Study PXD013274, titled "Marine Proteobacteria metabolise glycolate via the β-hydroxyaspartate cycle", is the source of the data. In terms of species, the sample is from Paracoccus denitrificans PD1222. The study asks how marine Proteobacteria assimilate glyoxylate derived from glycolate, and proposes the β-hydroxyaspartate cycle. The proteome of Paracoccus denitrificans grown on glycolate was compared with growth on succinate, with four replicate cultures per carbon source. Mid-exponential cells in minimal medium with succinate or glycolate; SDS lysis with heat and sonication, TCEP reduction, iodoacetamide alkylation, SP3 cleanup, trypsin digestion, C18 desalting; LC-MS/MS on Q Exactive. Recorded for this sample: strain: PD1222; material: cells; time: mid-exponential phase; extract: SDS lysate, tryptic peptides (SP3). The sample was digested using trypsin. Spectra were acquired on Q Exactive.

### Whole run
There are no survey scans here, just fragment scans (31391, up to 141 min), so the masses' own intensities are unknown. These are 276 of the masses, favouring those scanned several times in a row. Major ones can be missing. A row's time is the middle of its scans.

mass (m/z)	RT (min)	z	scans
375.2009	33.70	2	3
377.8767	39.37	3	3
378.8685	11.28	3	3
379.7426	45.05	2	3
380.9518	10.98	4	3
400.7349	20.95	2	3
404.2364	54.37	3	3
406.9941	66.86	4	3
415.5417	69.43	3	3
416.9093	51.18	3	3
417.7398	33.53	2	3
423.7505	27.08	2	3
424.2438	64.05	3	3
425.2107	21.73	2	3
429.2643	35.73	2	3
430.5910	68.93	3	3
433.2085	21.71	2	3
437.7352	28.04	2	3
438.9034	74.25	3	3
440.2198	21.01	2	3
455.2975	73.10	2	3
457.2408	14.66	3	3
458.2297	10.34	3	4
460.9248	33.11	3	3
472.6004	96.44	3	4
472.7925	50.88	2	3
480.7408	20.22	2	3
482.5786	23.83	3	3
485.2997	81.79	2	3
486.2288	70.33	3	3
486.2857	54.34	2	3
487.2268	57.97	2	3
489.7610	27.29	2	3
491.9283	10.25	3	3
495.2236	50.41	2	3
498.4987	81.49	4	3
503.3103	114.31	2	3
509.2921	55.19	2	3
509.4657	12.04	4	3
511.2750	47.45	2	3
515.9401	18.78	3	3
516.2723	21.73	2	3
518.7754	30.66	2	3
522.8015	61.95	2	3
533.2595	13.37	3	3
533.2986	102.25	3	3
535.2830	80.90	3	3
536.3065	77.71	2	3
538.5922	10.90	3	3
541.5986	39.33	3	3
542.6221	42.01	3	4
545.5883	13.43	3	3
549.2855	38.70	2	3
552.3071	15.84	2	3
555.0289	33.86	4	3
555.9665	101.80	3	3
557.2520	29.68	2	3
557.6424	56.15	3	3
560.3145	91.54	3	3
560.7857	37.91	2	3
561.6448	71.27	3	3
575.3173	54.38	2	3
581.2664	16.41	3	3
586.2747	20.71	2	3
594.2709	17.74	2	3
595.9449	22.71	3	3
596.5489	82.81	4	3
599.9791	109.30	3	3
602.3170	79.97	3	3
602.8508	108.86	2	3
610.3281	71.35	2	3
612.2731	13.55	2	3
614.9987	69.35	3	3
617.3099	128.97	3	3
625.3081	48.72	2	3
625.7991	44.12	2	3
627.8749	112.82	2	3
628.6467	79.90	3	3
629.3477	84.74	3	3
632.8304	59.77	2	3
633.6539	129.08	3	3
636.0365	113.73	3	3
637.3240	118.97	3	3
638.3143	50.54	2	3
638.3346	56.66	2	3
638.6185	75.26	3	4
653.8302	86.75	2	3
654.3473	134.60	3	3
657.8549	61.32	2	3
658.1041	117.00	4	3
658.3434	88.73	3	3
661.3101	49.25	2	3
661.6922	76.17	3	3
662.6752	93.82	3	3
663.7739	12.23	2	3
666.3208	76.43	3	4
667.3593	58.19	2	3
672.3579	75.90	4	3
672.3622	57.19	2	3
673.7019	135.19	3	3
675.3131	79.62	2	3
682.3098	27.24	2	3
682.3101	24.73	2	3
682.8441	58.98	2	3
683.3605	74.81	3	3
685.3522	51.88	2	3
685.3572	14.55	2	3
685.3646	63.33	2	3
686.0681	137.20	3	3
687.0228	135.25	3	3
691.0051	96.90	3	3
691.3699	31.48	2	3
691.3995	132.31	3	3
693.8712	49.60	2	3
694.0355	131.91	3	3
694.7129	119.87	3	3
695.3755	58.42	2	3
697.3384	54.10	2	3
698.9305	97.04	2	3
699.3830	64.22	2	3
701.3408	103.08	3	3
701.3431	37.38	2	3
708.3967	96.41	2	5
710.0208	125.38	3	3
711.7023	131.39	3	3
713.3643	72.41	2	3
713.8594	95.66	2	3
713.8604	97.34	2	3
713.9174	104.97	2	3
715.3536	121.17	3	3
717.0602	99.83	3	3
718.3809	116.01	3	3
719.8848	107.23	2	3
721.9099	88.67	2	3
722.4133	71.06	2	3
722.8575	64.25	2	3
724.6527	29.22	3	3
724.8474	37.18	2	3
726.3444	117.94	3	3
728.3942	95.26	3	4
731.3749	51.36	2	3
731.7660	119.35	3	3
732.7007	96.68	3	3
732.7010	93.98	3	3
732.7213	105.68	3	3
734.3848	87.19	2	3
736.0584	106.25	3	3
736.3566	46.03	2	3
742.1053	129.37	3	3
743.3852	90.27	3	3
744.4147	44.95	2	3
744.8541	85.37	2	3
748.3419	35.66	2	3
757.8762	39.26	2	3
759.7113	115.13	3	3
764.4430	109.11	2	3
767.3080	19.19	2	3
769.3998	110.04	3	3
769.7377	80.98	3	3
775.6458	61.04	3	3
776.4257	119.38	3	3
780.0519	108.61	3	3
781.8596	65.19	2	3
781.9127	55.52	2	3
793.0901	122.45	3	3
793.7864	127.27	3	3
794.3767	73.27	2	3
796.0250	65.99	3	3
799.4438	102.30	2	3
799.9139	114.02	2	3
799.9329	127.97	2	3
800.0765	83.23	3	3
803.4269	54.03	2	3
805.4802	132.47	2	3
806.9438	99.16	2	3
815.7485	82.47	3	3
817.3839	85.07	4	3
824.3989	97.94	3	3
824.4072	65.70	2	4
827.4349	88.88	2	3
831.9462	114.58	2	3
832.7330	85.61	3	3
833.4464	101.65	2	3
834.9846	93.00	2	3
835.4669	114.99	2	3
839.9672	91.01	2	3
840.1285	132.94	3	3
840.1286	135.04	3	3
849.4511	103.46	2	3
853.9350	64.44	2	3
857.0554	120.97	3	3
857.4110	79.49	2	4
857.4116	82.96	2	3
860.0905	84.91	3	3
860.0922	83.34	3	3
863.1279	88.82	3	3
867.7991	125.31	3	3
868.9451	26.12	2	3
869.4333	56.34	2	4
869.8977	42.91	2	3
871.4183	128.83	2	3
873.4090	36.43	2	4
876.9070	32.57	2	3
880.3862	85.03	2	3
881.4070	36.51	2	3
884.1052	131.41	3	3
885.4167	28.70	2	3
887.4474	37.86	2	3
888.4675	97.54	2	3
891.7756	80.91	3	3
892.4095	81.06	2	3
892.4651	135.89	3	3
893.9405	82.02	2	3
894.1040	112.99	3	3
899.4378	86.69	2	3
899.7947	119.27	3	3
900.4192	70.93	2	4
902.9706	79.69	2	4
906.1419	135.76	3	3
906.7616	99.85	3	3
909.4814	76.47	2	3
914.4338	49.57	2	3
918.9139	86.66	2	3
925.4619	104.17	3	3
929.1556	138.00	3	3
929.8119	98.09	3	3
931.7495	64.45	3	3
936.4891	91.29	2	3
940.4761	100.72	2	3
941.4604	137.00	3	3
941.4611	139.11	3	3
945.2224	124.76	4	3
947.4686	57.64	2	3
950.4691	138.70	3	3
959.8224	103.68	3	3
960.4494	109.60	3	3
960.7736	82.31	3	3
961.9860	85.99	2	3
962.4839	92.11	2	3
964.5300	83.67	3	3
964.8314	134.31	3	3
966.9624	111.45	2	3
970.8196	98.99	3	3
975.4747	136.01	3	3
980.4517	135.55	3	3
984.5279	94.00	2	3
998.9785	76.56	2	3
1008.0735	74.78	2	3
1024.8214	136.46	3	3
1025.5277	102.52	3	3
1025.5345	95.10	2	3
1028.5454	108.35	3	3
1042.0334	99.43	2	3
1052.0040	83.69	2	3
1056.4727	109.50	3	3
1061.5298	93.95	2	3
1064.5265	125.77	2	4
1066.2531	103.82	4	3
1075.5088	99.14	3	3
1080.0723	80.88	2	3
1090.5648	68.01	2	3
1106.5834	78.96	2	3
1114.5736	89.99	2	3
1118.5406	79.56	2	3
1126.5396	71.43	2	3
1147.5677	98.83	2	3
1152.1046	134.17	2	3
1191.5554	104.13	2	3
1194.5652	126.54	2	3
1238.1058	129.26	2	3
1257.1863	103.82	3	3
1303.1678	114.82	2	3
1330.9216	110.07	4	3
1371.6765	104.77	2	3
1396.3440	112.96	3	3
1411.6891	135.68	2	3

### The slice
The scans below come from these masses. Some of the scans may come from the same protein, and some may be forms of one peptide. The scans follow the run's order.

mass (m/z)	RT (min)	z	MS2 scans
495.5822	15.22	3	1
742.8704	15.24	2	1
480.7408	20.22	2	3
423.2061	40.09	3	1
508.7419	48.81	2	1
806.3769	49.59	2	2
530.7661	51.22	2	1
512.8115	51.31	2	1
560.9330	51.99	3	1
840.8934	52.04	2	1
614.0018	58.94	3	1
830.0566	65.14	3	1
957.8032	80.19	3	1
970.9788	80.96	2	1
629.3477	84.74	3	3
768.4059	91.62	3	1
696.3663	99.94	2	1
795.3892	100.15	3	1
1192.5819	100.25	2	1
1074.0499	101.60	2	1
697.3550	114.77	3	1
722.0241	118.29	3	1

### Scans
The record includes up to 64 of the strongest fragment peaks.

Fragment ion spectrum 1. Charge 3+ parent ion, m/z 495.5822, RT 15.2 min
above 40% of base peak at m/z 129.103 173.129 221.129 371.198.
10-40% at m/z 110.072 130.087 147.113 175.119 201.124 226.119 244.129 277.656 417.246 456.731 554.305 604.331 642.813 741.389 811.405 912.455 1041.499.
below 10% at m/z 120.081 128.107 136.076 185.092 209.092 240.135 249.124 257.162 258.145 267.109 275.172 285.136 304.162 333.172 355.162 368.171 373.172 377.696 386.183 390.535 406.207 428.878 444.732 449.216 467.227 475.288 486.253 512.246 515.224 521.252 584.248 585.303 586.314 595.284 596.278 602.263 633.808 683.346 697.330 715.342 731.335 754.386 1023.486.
Rank 1: SIDKETGAEHLER (0.99)
Protein: Valine--tRNA ligase (valS, A1B4H8)
What each peak is: 175.119 y1, 304.162 y2, 417.246 y3, 554.305 y4, 277.656 y4^2, 683.346 y5, 754.386 y6, 377.696 y6^2, 811.405 y7, 406.207 y7^2, 912.455 y8, 456.731 y8^2, 1041.499 y9, 521.252 y9^2, 585.303 y10^2, 390.535 y10^3, 642.813 y11^2, 428.878 y11^3, 201.124 b2, 333.172 y5-H2O^2, 1023.486 y9-H2O, 512.246 y9-H2O^2, 633.808 y11-H2O^2, 173.129 a2, 240.135 internal KE-H2O, 244.129 internal DK, 258.145 internal KE, 267.109 internal EH, 355.162 internal DKE-H2O, 373.172 internal DKE, 486.253 internal IDKE, 110.072 imm(H)

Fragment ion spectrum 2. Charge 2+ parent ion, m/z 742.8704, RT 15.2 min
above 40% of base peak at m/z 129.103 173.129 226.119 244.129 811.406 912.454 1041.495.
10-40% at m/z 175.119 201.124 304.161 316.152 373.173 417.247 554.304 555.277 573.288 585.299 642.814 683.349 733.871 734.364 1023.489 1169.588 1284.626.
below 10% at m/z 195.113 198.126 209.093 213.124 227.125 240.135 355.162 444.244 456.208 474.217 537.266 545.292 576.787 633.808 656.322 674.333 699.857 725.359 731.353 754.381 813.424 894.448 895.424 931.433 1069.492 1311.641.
Same neutral mass as scan 1, in a different charge state and at about the same time. Shared peaks include scan 1's y4, y5, y6, y7, y8, y9, y10^2 and y11^2.
Rank 1: SIDKETGAEHLER (0.99)
Protein: Valine--tRNA ligase (valS, A1B4H8)
What each peak is: 175.119 y1, 304.161 y2, 417.247 y3, 554.304 y4, 683.349 y5, 754.381 y6, 811.406 y7, 912.454 y8, 1041.495 y9, 1169.588 y10, 585.299 y10^2, 1284.626 y11, 642.814 y11^2, 201.124 b2, 316.152 b3, 444.244 b4, 573.288 b5, 674.333 b6, 731.353 b7, 931.433 b9, 894.448 y8-H2O, 895.424 y8-NH3, 1023.489 y9-H2O, 576.787 y10-NH3^2, 633.808 y11-H2O^2, 555.277 b5-H2O, 656.322 b6-H2O, 173.129 a2, 545.292 a5, 733.871 precursor-H2O^2, 734.364 precursor-NH3^2, 244.129 internal DK, 355.162 internal DKE-H2O, 373.173 internal DKE, 474.217 internal DKET

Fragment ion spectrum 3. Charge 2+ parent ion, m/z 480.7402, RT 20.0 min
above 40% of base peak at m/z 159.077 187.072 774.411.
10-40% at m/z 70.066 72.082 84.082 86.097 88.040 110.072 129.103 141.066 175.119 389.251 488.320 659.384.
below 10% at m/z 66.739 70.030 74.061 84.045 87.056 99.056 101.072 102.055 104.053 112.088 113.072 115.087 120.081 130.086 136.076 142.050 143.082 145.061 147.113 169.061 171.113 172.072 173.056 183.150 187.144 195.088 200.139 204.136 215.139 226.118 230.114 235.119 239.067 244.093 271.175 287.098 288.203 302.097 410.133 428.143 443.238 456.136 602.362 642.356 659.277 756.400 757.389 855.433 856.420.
Rank 1: DADGNVTLR (0.99)
Protein: Valine--tRNA ligase (valS, A1B4H8)
What each peak is: 175.119 y1, 288.203 y2, 389.251 y3, 488.320 y4, 602.362 y5, 659.384 y6, 774.411 y7, 187.072 b2, 302.097 b3, 271.175 y2-NH3, 642.356 y6-NH3, 756.400 y7-H2O, 757.389 y7-NH3, 169.061 b2-H2O, 456.136 b5-NH3, 88.040 a1, 159.077 a2, 145.061 internal DG-CO, 172.072 internal GN, 173.056 internal DG, 187.144 internal TL-CO, 215.139 internal TL, 244.093 internal ADG, 287.098 internal DGN, 72.082 imm(V), 74.061 imm(T), 86.097 imm(L/I), 87.056 imm(N), 112.088 imm(R-NH3)

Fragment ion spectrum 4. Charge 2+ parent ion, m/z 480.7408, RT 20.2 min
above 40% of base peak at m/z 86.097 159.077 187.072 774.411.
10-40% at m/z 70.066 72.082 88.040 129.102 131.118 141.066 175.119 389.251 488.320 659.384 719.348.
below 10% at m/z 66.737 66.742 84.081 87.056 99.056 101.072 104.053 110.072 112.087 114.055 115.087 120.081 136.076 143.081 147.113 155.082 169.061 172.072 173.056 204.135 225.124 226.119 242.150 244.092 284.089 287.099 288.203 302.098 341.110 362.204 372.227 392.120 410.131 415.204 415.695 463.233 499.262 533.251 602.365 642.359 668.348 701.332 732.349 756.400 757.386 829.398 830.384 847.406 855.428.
Same precursor as scan 3 and at about the same time. Shared peaks include that scan's b3, y1, y2, y3, y4, y5, y6 and y7.
Rank 1: DADGNVTLR (0.99)
Protein: Valine--tRNA ligase (valS, A1B4H8)
What each peak is: 175.119 y1, 288.203 y2, 389.251 y3, 488.320 y4, 602.365 y5, 659.384 y6, 774.411 y7, 187.072 b2, 302.098 b3, 372.227 y3-NH3, 642.359 y6-NH3, 756.400 y7-H2O, 757.386 y7-NH3, 169.061 b2-H2O, 284.089 b3-H2O, 341.110 b4-H2O, 88.040 a1, 159.077 a2, 172.072 internal GN, 173.056 internal DG, 244.092 internal ADG, 287.099 internal DGN, 72.082 imm(V), 86.097 imm(L/I), 87.056 imm(N), 112.087 imm(R-NH3)

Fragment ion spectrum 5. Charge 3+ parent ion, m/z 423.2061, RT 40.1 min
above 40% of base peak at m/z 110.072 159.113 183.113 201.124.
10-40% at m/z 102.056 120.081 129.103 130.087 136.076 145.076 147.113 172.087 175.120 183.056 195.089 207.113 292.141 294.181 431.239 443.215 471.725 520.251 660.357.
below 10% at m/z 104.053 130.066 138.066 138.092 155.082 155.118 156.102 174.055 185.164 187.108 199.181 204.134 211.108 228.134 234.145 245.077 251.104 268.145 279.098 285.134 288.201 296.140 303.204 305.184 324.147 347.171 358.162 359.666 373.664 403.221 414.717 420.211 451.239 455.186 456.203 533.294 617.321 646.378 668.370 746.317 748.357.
Rank 1: EVPGHMWHFK (0.99)
Protein: Valine--tRNA ligase (valS, A1B4H8)
What each peak is: 147.113 y1, 294.181 y2, 431.239 y3, 617.321 y4, 748.357 y5, 443.215 y6^2, 471.725 y7^2, 347.171 y8^3, 520.251 b5, 129.103 y1-H2O, 130.087 y1-NH3, 211.108 b2-H2O, 102.056 a1, 201.124 a2, 292.141 internal PGH, 455.186 internal HMW, 746.317 internal PGHMWH, 104.053 imm(M), 110.072 imm(H), 120.081 imm(F)

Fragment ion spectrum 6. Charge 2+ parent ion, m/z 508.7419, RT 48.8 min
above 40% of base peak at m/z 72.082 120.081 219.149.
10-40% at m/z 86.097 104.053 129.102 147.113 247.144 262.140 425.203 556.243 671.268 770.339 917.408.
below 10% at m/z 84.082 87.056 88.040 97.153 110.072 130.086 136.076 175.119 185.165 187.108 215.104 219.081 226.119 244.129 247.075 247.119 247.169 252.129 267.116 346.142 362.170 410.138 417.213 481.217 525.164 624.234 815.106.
Rank 1: VFVDMYDK (0.99)
Protein: Valine--tRNA ligase (valS, A1B4H8)
What each peak is: 147.113 y1, 262.140 y2, 425.203 y3, 556.243 y4, 671.268 y5, 770.339 y6, 917.408 y7, 247.144 b2, 129.102 y1-H2O, 130.086 y1-NH3, 244.129 y2-H2O, 219.149 a2, 187.108 internal VD-CO, 215.104 internal VD, 219.081 internal DM-CO, 247.075 internal DM, 346.142 internal VDM, 362.170 internal FVD, 410.138 internal DMY, 525.164 internal DMYD, 72.082 imm(V), 84.082 imm(K-NH3), 88.040 imm(D), 104.053 imm(M), 120.081 imm(F), 136.076 imm(Y)

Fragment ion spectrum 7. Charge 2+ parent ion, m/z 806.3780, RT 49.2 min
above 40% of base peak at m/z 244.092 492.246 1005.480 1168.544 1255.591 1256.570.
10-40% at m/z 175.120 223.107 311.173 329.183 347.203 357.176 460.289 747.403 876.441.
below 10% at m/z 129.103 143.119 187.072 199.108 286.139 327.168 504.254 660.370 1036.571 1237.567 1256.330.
Rank 1: ADGLSYEESAEIATR (0.99)
Protein: Valine--tRNA ligase (valS, A1B4H8)
What each peak is: 175.120 y1, 347.203 y3, 460.289 y4, 660.370 y6, 747.403 y7, 876.441 y8, 1005.480 y9, 1168.544 y10, 1255.591 y11, 187.072 b2, 244.092 b3, 357.176 b4, 1237.567 y11-H2O, 329.183 a4, 286.139 internal DGL

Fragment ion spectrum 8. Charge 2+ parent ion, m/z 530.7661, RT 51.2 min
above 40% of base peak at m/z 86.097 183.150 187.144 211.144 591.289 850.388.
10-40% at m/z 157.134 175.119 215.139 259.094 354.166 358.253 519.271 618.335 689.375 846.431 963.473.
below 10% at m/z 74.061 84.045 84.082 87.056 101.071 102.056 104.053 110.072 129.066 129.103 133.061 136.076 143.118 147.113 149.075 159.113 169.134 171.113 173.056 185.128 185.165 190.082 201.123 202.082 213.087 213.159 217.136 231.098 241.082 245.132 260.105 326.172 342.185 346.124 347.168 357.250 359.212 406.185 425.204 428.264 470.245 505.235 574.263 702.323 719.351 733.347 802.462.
Rank 1: PIMQPFGDR (0.99)
Protein: Valine--tRNA ligase (valS, A1B4H8)
What each peak is: 175.119 y1, 347.168 y3, 591.289 y5, 719.351 y6, 850.388 y7, 963.473 y8, 211.144 b2, 342.185 b3, 470.245 b4, 574.263 y5-NH3, 702.323 y6-NH3, 183.150 a2, 173.056 internal GD, 217.136 internal IM-CO, 245.132 internal IM, 260.105 internal MQ, 84.045 imm(Q-NH3), 86.097 imm(L/I), 101.071 imm(Q), 104.053 imm(M)

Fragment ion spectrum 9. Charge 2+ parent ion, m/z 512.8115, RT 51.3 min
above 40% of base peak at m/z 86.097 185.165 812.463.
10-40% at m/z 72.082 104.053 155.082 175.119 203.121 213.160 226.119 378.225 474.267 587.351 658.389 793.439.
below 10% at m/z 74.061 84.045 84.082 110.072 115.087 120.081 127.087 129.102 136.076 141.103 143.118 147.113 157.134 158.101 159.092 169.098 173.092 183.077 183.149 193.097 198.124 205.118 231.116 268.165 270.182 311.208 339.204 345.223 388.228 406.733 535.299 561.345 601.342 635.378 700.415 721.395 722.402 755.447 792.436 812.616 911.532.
Rank 1: IVGPALEAVR (0.99)
Protein: Valine--tRNA ligase (valS, A1B4H8)
What each peak is: 175.119 y1, 345.223 y3, 474.267 y4, 587.351 y5, 658.389 y6, 755.447 y7, 378.225 y7^2, 812.463 y8, 406.733 y8^2, 911.532 y9, 213.160 b2, 270.182 b3, 185.165 a2, 127.087 internal GP-CO, 141.103 internal PA-CO, 155.082 internal GP, 169.098 internal PA, 226.119 internal GPA, 339.204 internal GPAL, 72.082 imm(V), 84.045 imm(E-H2O), 86.097 imm(L/I)

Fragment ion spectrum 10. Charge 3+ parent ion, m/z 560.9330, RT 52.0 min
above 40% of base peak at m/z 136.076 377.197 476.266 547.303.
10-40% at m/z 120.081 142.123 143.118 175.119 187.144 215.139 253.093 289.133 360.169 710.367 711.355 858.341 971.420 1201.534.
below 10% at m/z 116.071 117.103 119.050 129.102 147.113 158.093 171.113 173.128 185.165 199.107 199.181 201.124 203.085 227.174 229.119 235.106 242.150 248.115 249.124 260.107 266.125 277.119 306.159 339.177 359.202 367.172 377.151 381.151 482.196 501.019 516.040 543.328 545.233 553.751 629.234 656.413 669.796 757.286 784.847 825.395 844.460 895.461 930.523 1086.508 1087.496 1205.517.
Rank 1: ITGAHDFNDYAVAMR (0.99)
Protein: Valine--tRNA ligase (valS, A1B4H8)
What each peak is: 175.119 y1, 306.159 y2, 377.197 y3, 476.266 y4, 547.303 y5, 710.367 y6, 825.395 y7, 1086.508 y9, 1201.534 y10, 669.796 y11^2, 215.139 b2, 971.420 b9, 1205.517 b11, 158.093 y1-NH3, 289.133 y2-NH3, 360.169 y3-NH3, 187.144 a2, 143.118 internal AV-CO, 171.113 internal AV, 203.085 internal AM, 235.106 internal YA, 242.150 internal AVA, 253.093 internal HD, 266.125 internal GAH, 367.172 internal TGAH, 381.151 internal GAHD, 120.081 imm(F), 136.076 imm(Y)

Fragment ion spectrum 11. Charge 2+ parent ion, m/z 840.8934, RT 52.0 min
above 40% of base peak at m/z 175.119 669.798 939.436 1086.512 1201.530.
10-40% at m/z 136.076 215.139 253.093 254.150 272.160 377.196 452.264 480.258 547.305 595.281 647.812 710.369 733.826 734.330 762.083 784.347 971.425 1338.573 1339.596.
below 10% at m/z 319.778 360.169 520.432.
Same neutral mass as scan 10, in a different charge state and at about the same time. Shared peaks include scan 10's b9, y1, y3, y5, y6, y9, y10 and y11^2.
Rank 1: ITGAHDFNDYAVAMR (0.99)
Protein: Valine--tRNA ligase (valS, A1B4H8)
What each peak is: 175.119 y1, 377.196 y3, 547.305 y5, 710.369 y6, 939.436 y8, 1086.512 y9, 1201.530 y10, 1338.573 y11, 669.798 y11^2, 733.826 y13^2, 784.347 y14^2, 215.139 b2, 272.160 b3, 480.258 b5, 595.281 b6, 971.425 b9, 360.169 y3-NH3, 254.150 b3-H2O, 452.264 a5, 253.093 internal HD, 136.076 imm(Y)

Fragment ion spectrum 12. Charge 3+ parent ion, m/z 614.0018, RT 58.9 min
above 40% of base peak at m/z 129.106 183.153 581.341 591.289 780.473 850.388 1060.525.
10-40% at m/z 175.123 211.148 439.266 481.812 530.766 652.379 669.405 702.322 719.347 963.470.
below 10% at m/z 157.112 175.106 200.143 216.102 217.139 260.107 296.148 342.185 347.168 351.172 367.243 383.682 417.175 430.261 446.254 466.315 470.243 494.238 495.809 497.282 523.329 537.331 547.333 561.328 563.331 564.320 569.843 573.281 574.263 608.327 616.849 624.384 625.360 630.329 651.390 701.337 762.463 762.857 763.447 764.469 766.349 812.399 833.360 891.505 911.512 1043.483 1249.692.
Relative to scan 8, this peptide measures about 779.47 Da heavier. Shared peaks include scan 8's y3, y5, y6, y7 and y8.
Rank 1: RPLVDAKPIMQPFGDR (0.99)
Protein: Valine--tRNA ligase (valS, A1B4H8)
What each peak is: 347.168 y3, 494.238 y4, 591.289 y5, 296.148 y5^2, 719.347 y6, 850.388 y7, 963.470 y8, 1060.525 y9, 530.766 y9^2, 630.329 y11^2, 367.243 b3, 466.315 b4, 581.341 b5, 652.379 b6, 780.473 b7, 439.266 b8^2, 495.809 b9^2, 561.328 b10^2, 625.360 b11^2, 573.281 y5-H2O, 574.263 y5-NH3, 701.337 y6-H2O, 702.322 y6-NH3, 351.172 y6-H2O^2, 833.360 y7-NH3, 175.123 b3-H2O^2, 563.331 b5-H2O, 564.320 b5-NH3, 762.463 b7-H2O, 763.447 b7-NH3, 430.261 b8-H2O^2, 616.849 b11-NH3^2, 624.384 a6, 608.327 precursor-NH3^3, 260.107 internal MQ, 342.185 internal PIM, 417.175 internal PFGD, 470.243 internal PIMQ

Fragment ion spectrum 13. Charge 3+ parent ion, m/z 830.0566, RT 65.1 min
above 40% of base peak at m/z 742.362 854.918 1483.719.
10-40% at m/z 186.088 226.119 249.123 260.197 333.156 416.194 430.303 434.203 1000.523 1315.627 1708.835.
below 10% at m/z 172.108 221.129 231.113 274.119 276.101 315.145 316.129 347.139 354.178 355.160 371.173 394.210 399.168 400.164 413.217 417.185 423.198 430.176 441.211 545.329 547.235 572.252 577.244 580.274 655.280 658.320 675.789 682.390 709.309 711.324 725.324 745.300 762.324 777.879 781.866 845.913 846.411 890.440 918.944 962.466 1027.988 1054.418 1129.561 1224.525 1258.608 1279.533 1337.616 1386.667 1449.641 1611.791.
Rank 1: NAFTMSGAPGAPAGEEGNFHDAVIK (0.99)
Protein: Valine--tRNA ligase (valS, A1B4H8)
What each peak is: 260.197 y2, 430.303 y4, 545.329 y5, 682.390 y6, 1000.523 y9, 1129.561 y10, 1258.608 y11, 1315.627 y12, 658.320 y12^2, 1386.667 y13, 1483.719 y14, 742.362 y14^2, 777.879 y15^2, 1611.791 y16, 1708.835 y17, 854.918 y17^2, 890.440 y18^2, 918.944 y19^2, 962.466 y20^2, 1027.988 y21^2, 186.088 b2, 333.156 b3, 434.203 b4, 845.913 y17-H2O^2, 846.411 y17-NH3^2, 315.145 b3-H2O, 316.129 b3-NH3, 416.194 b4-H2O, 547.235 b5-H2O, 762.324 b8-H2O, 221.129 internal FT-CO, 226.119 internal GAP, 231.113 internal FT-H2O, 249.123 internal FT, 276.101 internal MSG, 347.139 internal MSGA, 355.160 internal PAGE, 394.210 internal PGAPA, 400.164 internal FHD, 423.198 internal HDAV

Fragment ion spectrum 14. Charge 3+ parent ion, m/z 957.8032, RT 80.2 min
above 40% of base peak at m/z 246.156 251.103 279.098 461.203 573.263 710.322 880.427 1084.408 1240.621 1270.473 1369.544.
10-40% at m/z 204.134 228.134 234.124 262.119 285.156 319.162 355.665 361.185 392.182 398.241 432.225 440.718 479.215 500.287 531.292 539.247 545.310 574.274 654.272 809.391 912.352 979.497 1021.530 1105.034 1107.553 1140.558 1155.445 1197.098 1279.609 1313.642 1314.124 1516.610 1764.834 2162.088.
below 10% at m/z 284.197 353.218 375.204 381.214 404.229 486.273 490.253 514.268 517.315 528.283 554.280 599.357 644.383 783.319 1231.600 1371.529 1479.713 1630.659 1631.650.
Rank 1: DYISIATTRPETMLGDGAVAVHPDDAR (0.99)
Protein: Valine--tRNA ligase (valS, A1B4H8)
What each peak is: 246.156 y2, 361.185 y3, 573.263 y5, 710.322 y6, 355.665 y6^2, 809.391 y7, 880.427 y8, 440.718 y8^2, 979.497 y9, 490.253 y9^2, 1107.553 y11, 554.280 y11^2, 1279.609 y13, 1105.034 y21^2, 1140.558 y22^2, 1197.098 y23^2, 1240.621 y24^2, 279.098 b2, 392.182 b3, 479.215 b4, 1021.530 b9, 1479.713 b13, 1764.834 b16, 2162.088 b21, 1231.600 y24-H2O^2, 461.203 b4-H2O, 251.103 a2, 228.134 internal GAV
Likely interfering peptide: IGLNFVDAGDEEDGYDGK (2+), giving 204.134 y2, 284.197 b3, 319.162 y3, 398.241 b4, 539.247 y5, 545.310 b5, 654.272 y6, 783.319 y7, 1084.408 y10, 1155.445 y11, 1270.473 y12, 1369.544 y13, 1516.610 y14, 1630.659 y15

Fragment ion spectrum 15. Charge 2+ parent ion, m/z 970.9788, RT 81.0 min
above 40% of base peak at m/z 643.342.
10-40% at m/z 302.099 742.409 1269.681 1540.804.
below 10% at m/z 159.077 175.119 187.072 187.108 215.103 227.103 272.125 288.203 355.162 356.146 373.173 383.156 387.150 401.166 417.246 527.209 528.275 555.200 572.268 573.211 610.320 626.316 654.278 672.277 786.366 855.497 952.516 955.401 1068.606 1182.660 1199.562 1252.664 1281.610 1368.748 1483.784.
Rank 1: GEDVGDVSNVNLVPEELR (0.99)
Protein: Valine--tRNA ligase (valS, A1B4H8)
What each peak is: 175.119 y1, 288.203 y2, 417.246 y3, 643.342 y5, 742.409 y6, 855.497 y7, 1068.606 y9, 1182.660 y10, 1269.681 y11, 1368.748 y12, 1483.784 y13, 1540.804 y14, 187.072 b2, 302.099 b3, 401.166 b4, 573.211 b6, 672.277 b7, 1199.562 b12, 528.275 y4-H2O, 626.316 y5-NH3, 952.516 y8-NH3, 1252.664 y11-NH3, 383.156 b4-H2O, 555.200 b6-H2O, 654.278 b7-H2O, 955.401 b10-NH3, 1281.610 b13-NH3, 159.077 a2, 373.173 a4, 187.108 internal VS, 215.103 internal DV, 227.103 internal PE, 272.125 internal DVG, 356.146 internal PEE, 387.150 internal DVGD

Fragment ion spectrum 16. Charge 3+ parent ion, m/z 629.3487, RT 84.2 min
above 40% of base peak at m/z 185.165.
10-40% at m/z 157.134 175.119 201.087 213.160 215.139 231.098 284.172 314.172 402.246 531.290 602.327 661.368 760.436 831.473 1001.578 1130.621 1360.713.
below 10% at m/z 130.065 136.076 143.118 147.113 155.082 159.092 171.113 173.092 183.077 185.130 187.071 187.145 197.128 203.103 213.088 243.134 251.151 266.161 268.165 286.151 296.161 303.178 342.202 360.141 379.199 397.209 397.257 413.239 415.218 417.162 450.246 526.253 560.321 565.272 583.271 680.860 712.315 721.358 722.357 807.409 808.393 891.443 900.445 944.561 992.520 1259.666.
Rank 1: VIEAITEEGLAVTYLHK (0.99)
Protein: Valine--tRNA ligase (valS, A1B4H8)
What each peak is: 147.113 y1, 284.172 y2, 397.257 y3, 560.321 y4, 661.368 y5, 760.436 y6, 831.473 y7, 944.561 y8, 1001.578 y9, 1130.621 y10, 1259.666 y11, 1360.713 y12, 680.860 y12^2, 213.160 b2, 342.202 b3, 413.239 b4, 266.161 y2-H2O, 185.165 a2, 143.118 internal GL-CO, 157.134 internal AI-CO, 171.113 internal GL, 173.092 internal EA-CO, 183.077 internal EA-H2O, 185.130 internal AI, 187.071 internal EG, 187.145 internal IT-CO, 197.128 internal IT-H2O, 201.087 internal EA, 203.103 internal TE-CO, 213.088 internal TE-H2O, 215.139 internal IT, 231.098 internal TE, 243.134 internal IE, 251.151 internal LH, 296.161 internal IEA-H2O, 314.172 internal IEA, 360.141 internal TEE, 415.218 internal EAIT, 417.162 internal TEEG, 136.076 imm(Y)

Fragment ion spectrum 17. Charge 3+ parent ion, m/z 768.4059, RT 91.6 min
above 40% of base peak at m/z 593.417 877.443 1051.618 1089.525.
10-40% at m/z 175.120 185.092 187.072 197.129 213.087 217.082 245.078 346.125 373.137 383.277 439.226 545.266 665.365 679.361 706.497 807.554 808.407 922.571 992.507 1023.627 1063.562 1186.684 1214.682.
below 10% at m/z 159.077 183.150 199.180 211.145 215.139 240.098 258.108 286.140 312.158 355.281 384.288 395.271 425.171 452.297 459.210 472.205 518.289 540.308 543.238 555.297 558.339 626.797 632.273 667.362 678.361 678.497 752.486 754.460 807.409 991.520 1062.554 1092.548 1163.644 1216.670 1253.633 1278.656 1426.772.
Rank 1: RLIPIITDEYPDPDFGSGAVK (0.99)
Protein: Valine--tRNA ligase (valS, A1B4H8)
What each peak is: 665.365 y7, 877.443 y9, 439.226 y9^2, 1089.525 y11, 545.266 y11^2, 626.797 y12^2, 383.277 b3, 593.417 b5, 706.497 b6, 807.554 b7, 922.571 b8, 1051.618 b9, 1214.682 b10, 1426.772 b12, 395.271 b7-H2O^2, 355.281 a3, 1023.627 a9, 1186.684 a10, 183.150 internal IP-CO, 185.092 internal PD-CO, 197.129 internal IT-H2O, 211.145 internal IP, 213.087 internal PD, 215.139 internal IT, 217.082 internal TD, 245.078 internal DE, 346.125 internal TDE, 425.171 internal PDPD, 459.210 internal ITDE, 540.308 internal PIITD
Likely interfering peptide: DAADVAIAEGFAVER (2+), giving 175.120 y1, 187.072 b2, 258.108 b3, 373.137 b4, 472.205 b5, 678.361 y6, 991.520 y9, 1062.554 y10

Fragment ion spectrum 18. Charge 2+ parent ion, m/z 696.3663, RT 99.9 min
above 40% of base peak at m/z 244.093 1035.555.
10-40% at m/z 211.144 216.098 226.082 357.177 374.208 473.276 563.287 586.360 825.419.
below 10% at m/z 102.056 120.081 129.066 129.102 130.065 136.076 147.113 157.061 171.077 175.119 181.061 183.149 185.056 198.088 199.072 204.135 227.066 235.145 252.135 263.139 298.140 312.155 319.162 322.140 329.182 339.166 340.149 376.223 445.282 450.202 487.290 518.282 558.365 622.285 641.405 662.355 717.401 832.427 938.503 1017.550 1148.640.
Rank 1: NEIPLYVLMDGK (0.99)
Protein: Valine--tRNA ligase (valS, A1B4H8)
What each peak is: 147.113 y1, 204.135 y2, 319.162 y3, 450.202 y4, 563.287 y5, 662.355 y6, 825.419 y7, 938.503 y8, 1035.555 y9, 518.282 y9^2, 1148.640 y10, 244.093 b2, 357.177 b3, 129.102 y1-H2O, 1017.550 y9-H2O, 226.082 b2-H2O, 227.066 b2-NH3, 339.166 b3-H2O, 340.149 b3-NH3, 216.098 a2, 329.182 a3, 183.149 internal IP-CO, 211.144 internal IP, 235.145 internal YV-CO, 263.139 internal YV, 374.208 internal PLY, 376.223 internal LYV, 473.276 internal PLYV, 487.290 internal IPLY, 586.360 internal PLYVL, 717.401 internal PLYVLM, 102.056 imm(E), 136.076 imm(Y)

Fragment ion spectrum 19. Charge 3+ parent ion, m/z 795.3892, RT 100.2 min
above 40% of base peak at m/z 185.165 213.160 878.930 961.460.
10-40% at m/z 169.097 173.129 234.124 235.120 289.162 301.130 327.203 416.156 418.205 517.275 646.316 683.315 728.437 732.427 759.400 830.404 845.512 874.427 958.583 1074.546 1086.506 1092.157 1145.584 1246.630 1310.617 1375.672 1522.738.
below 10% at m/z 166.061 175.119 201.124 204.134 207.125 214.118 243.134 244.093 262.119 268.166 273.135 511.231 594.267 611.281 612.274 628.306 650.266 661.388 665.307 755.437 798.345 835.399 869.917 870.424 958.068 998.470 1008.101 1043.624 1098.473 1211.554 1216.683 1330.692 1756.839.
Rank 1: LVNWDPHFETAISDLEVENR (0.99)
Protein: Valine--tRNA ligase (valS, A1B4H8)
What each peak is: 175.119 y1, 289.162 y2, 418.205 y3, 517.275 y4, 646.316 y5, 759.400 y6, 874.427 y7, 961.460 y8, 1074.546 y9, 1145.584 y10, 1246.630 y11, 1375.672 y12, 1522.738 y13, 830.404 y14^2, 1756.839 y15, 878.930 y15^2, 1086.506 y18^2, 213.160 b2, 327.203 b3, 628.306 b5, 1310.617 b11, 870.424 y15-NH3^2, 611.281 b5-NH3, 185.165 a2, 173.129 internal IS-CO, 201.124 internal IS, 207.125 internal PH-CO, 214.118 internal VN, 235.120 internal PH, 243.134 internal LE, 244.093 internal EN, 273.135 internal NW-CO, 301.130 internal NW, 416.156 internal NWD, 511.231 internal PHFE, 612.274 internal PHFET, 683.315 internal PHFETA

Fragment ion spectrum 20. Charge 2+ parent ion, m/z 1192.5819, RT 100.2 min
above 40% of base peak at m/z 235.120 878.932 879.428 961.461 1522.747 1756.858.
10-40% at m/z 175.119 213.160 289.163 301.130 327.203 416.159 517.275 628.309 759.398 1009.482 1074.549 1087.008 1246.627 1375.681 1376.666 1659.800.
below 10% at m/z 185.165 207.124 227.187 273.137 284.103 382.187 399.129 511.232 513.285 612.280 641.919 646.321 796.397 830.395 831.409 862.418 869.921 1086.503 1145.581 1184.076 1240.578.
Same neutral mass as scan 19, in a different charge state and at about the same time. Shared peaks include that scan's y10, y11, y12, y13, y14^2, y15, y15^2 and y18^2.
Rank 1: LVNWDPHFETAISDLEVENR (0.99)
Protein: Valine--tRNA ligase (valS, A1B4H8)
What each peak is: 175.119 y1, 289.163 y2, 517.275 y4, 646.321 y5, 759.398 y6, 961.461 y8, 1074.549 y9, 1145.581 y10, 1246.627 y11, 1375.681 y12, 1522.747 y13, 1659.800 y14, 830.395 y14^2, 1756.858 y15, 878.932 y15^2, 1086.503 y18^2, 213.160 b2, 327.203 b3, 513.285 b4, 628.309 b5, 862.418 b7, 1009.482 b8, 869.921 b15^2, 185.165 a2, 1184.076 precursor-NH3^2, 207.124 internal PH-CO, 235.120 internal PH, 273.137 internal NW-CO, 301.130 internal NW, 382.187 internal PHF, 416.159 internal NWD, 511.232 internal PHFE, 612.280 internal PHFET, 879.428 y15^2 iso1, 1087.008 y18^2 iso1

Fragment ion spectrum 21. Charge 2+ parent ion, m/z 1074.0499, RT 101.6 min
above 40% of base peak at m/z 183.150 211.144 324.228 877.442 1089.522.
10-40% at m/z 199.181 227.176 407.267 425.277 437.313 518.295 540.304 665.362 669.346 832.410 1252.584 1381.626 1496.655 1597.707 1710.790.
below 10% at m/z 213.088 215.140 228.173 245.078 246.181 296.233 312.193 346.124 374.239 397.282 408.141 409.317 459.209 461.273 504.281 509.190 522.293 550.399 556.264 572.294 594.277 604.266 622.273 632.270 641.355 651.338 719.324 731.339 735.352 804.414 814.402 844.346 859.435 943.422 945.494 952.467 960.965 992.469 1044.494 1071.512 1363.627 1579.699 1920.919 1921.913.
Against scan 17, this peptide measures about 156.11 Da lighter. Recurring here: that scan's y7, y9 and y11. Shifted by that mass: scan 17's b5 to 437.313 (b4 here), b6 to 550.399 (b5 here).
Rank 1: LIPIITDEYPDPDFGSGAVK (0.99)
Protein: Valine--tRNA ligase (valS, A1B4H8)
What each peak is: 246.181 y2, 374.239 y4, 461.273 y5, 518.295 y6, 665.362 y7, 877.442 y9, 992.469 y10, 1089.522 y11, 1252.584 y12, 1381.626 y13, 1496.655 y14, 1597.707 y15, 1710.790 y16, 1920.919 y18, 960.965 y18^2, 227.176 b2, 324.228 b3, 437.313 b4, 550.399 b5, 228.173 y2-H2O, 859.435 y9-H2O, 1071.512 y11-H2O, 1363.627 y13-H2O, 1579.699 y15-H2O, 199.181 a2, 296.233 a3, 409.317 a4, 183.150 internal IP-CO, 211.144 internal IP, 213.088 internal PD, 215.140 internal IT, 245.078 internal DE, 346.124 internal TDE, 408.141 internal DEY, 425.277 internal PIIT, 459.209 internal ITDE, 509.190 internal TDEY, 540.304 internal PIITD, 669.346 internal PIITDE, 1921.913 y18 iso1

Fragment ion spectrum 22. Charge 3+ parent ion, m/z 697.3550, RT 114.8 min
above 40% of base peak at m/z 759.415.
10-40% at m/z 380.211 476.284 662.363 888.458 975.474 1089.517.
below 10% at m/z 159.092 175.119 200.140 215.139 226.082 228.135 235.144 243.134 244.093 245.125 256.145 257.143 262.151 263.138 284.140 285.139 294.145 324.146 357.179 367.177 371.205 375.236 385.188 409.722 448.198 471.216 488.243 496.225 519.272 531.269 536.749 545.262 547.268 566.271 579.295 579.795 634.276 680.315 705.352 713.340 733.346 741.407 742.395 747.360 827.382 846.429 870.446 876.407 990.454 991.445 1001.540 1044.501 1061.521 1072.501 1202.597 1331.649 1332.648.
Rank 1: VYFHWLENIEPWTISR (0.99)
Protein: Valine--tRNA ligase (valS, A1B4H8)
What each peak is: 175.119 y1, 262.151 y2, 375.236 y3, 476.284 y4, 662.363 y5, 759.415 y6, 380.211 y6^2, 888.458 y7, 1001.540 y8, 263.138 b2, 547.268 b4, 733.346 b5, 367.177 b5^2, 846.429 b6, 975.474 b7, 488.243 b7^2, 1089.517 b8, 545.262 b8^2, 1202.597 b9, 1331.649 b10, 741.407 y6-H2O, 742.395 y6-NH3, 371.205 y6-H2O^2, 870.446 y7-H2O, 536.749 b8-NH3^2, 235.144 a2, 519.272 a4, 705.352 a5, 1061.521 a8, 200.140 internal NI-CO, 215.139 internal TI, 226.082 internal EN-H2O, 228.135 internal NI, 243.134 internal LE, 244.093 internal EN, 256.145 internal PW-CO, 284.140 internal PW, 324.146 internal HW, 357.179 internal LEN, 385.188 internal PWT, 448.198 internal YFH, 471.216 internal FHW, 566.271 internal HWLE, 634.276 internal YFHW, 159.092 imm(W), 1332.648 b10 iso1

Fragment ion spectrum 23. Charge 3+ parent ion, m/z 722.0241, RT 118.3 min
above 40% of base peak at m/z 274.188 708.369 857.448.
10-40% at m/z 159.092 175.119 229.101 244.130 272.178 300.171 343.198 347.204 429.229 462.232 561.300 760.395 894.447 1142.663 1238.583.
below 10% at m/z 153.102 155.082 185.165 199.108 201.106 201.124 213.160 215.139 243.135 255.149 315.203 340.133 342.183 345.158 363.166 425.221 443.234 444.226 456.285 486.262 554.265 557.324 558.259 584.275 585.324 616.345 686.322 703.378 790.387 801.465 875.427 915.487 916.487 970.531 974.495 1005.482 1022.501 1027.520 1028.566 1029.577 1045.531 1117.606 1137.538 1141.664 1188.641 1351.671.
Rank 1: SGVVIEPMLTDQWFVDTAR (0.90)
Protein: Valine--tRNA ligase (valS, A1B4H8)
What each peak is: 175.119 y1, 347.204 y3, 462.232 y4, 561.300 y5, 708.369 y6, 894.447 y7, 1022.501 y8, 1137.538 y9, 1238.583 y10, 1351.671 y11, 790.387 y13^2, 244.130 b3, 343.198 b4, 456.285 b5, 585.324 b6, 444.226 y4-H2O, 1005.482 y8-NH3, 315.203 a4, 185.165 internal VI-CO, 201.106 internal PM-CO, 213.160 internal VI, 215.139 internal LT, 229.101 internal PM, 243.135 internal IE, 342.183 internal PML, 443.234 internal PMLT, 558.259 internal PMLTD, 686.322 internal PMLTDQ, 159.092 imm(W)

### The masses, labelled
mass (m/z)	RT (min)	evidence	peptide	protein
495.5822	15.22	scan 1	SIDKETGAEHLER	valS
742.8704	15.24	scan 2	SIDKETGAEHLER	valS
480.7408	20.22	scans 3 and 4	DADGNVTLR	valS
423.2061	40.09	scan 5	EVPGHMWHFK	valS
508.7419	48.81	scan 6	VFVDMYDK	valS
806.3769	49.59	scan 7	ADGLSYEESAEIATR	valS
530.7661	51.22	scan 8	PIMQPFGDR	valS
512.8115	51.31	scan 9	IVGPALEAVR	valS
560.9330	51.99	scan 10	ITGAHDFNDYAVAMR	valS
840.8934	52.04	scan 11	ITGAHDFNDYAVAMR	valS
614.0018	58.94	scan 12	RPLVDAKPIMQPFGDR	valS
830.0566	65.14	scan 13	NAFTMSGAPGAPAGEEGNFHDAVIK	valS
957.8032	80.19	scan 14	DYISIATTRPETMLGDGAVAVHPDDAR	valS
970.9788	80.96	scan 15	GEDVGDVSNVNLVPEELR	valS
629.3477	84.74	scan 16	VIEAITEEGLAVTYLHK	valS
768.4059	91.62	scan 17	RLIPIITDEYPDPDFGSGAVK	valS
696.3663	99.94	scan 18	NEIPLYVLMDGK	valS
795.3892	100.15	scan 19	LVNWDPHFETAISDLEVENR	valS
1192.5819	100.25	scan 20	LVNWDPHFETAISDLEVENR	valS
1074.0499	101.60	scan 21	LIPIITDEYPDPDFGSGAVK	valS
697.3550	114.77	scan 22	VYFHWLENIEPWTISR	valS
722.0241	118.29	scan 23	SGVVIEPMLTDQWFVDTAR	valS

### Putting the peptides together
- Scans 1, 2, 3, 4, 5, 6, 7, 8, 9, 10, 11, 12, 13, 14, 15, 16, 17, 18, 19, 20, 21, 22 and 23: 19 peptides of Valine--tRNA ligase (valS, A1B4H8). These scans cover residues 145-177, 186-215, 230-238, 242-268, 288-335, 340-354, 358-375, 386-460 and 474-489 of its 1030 residues.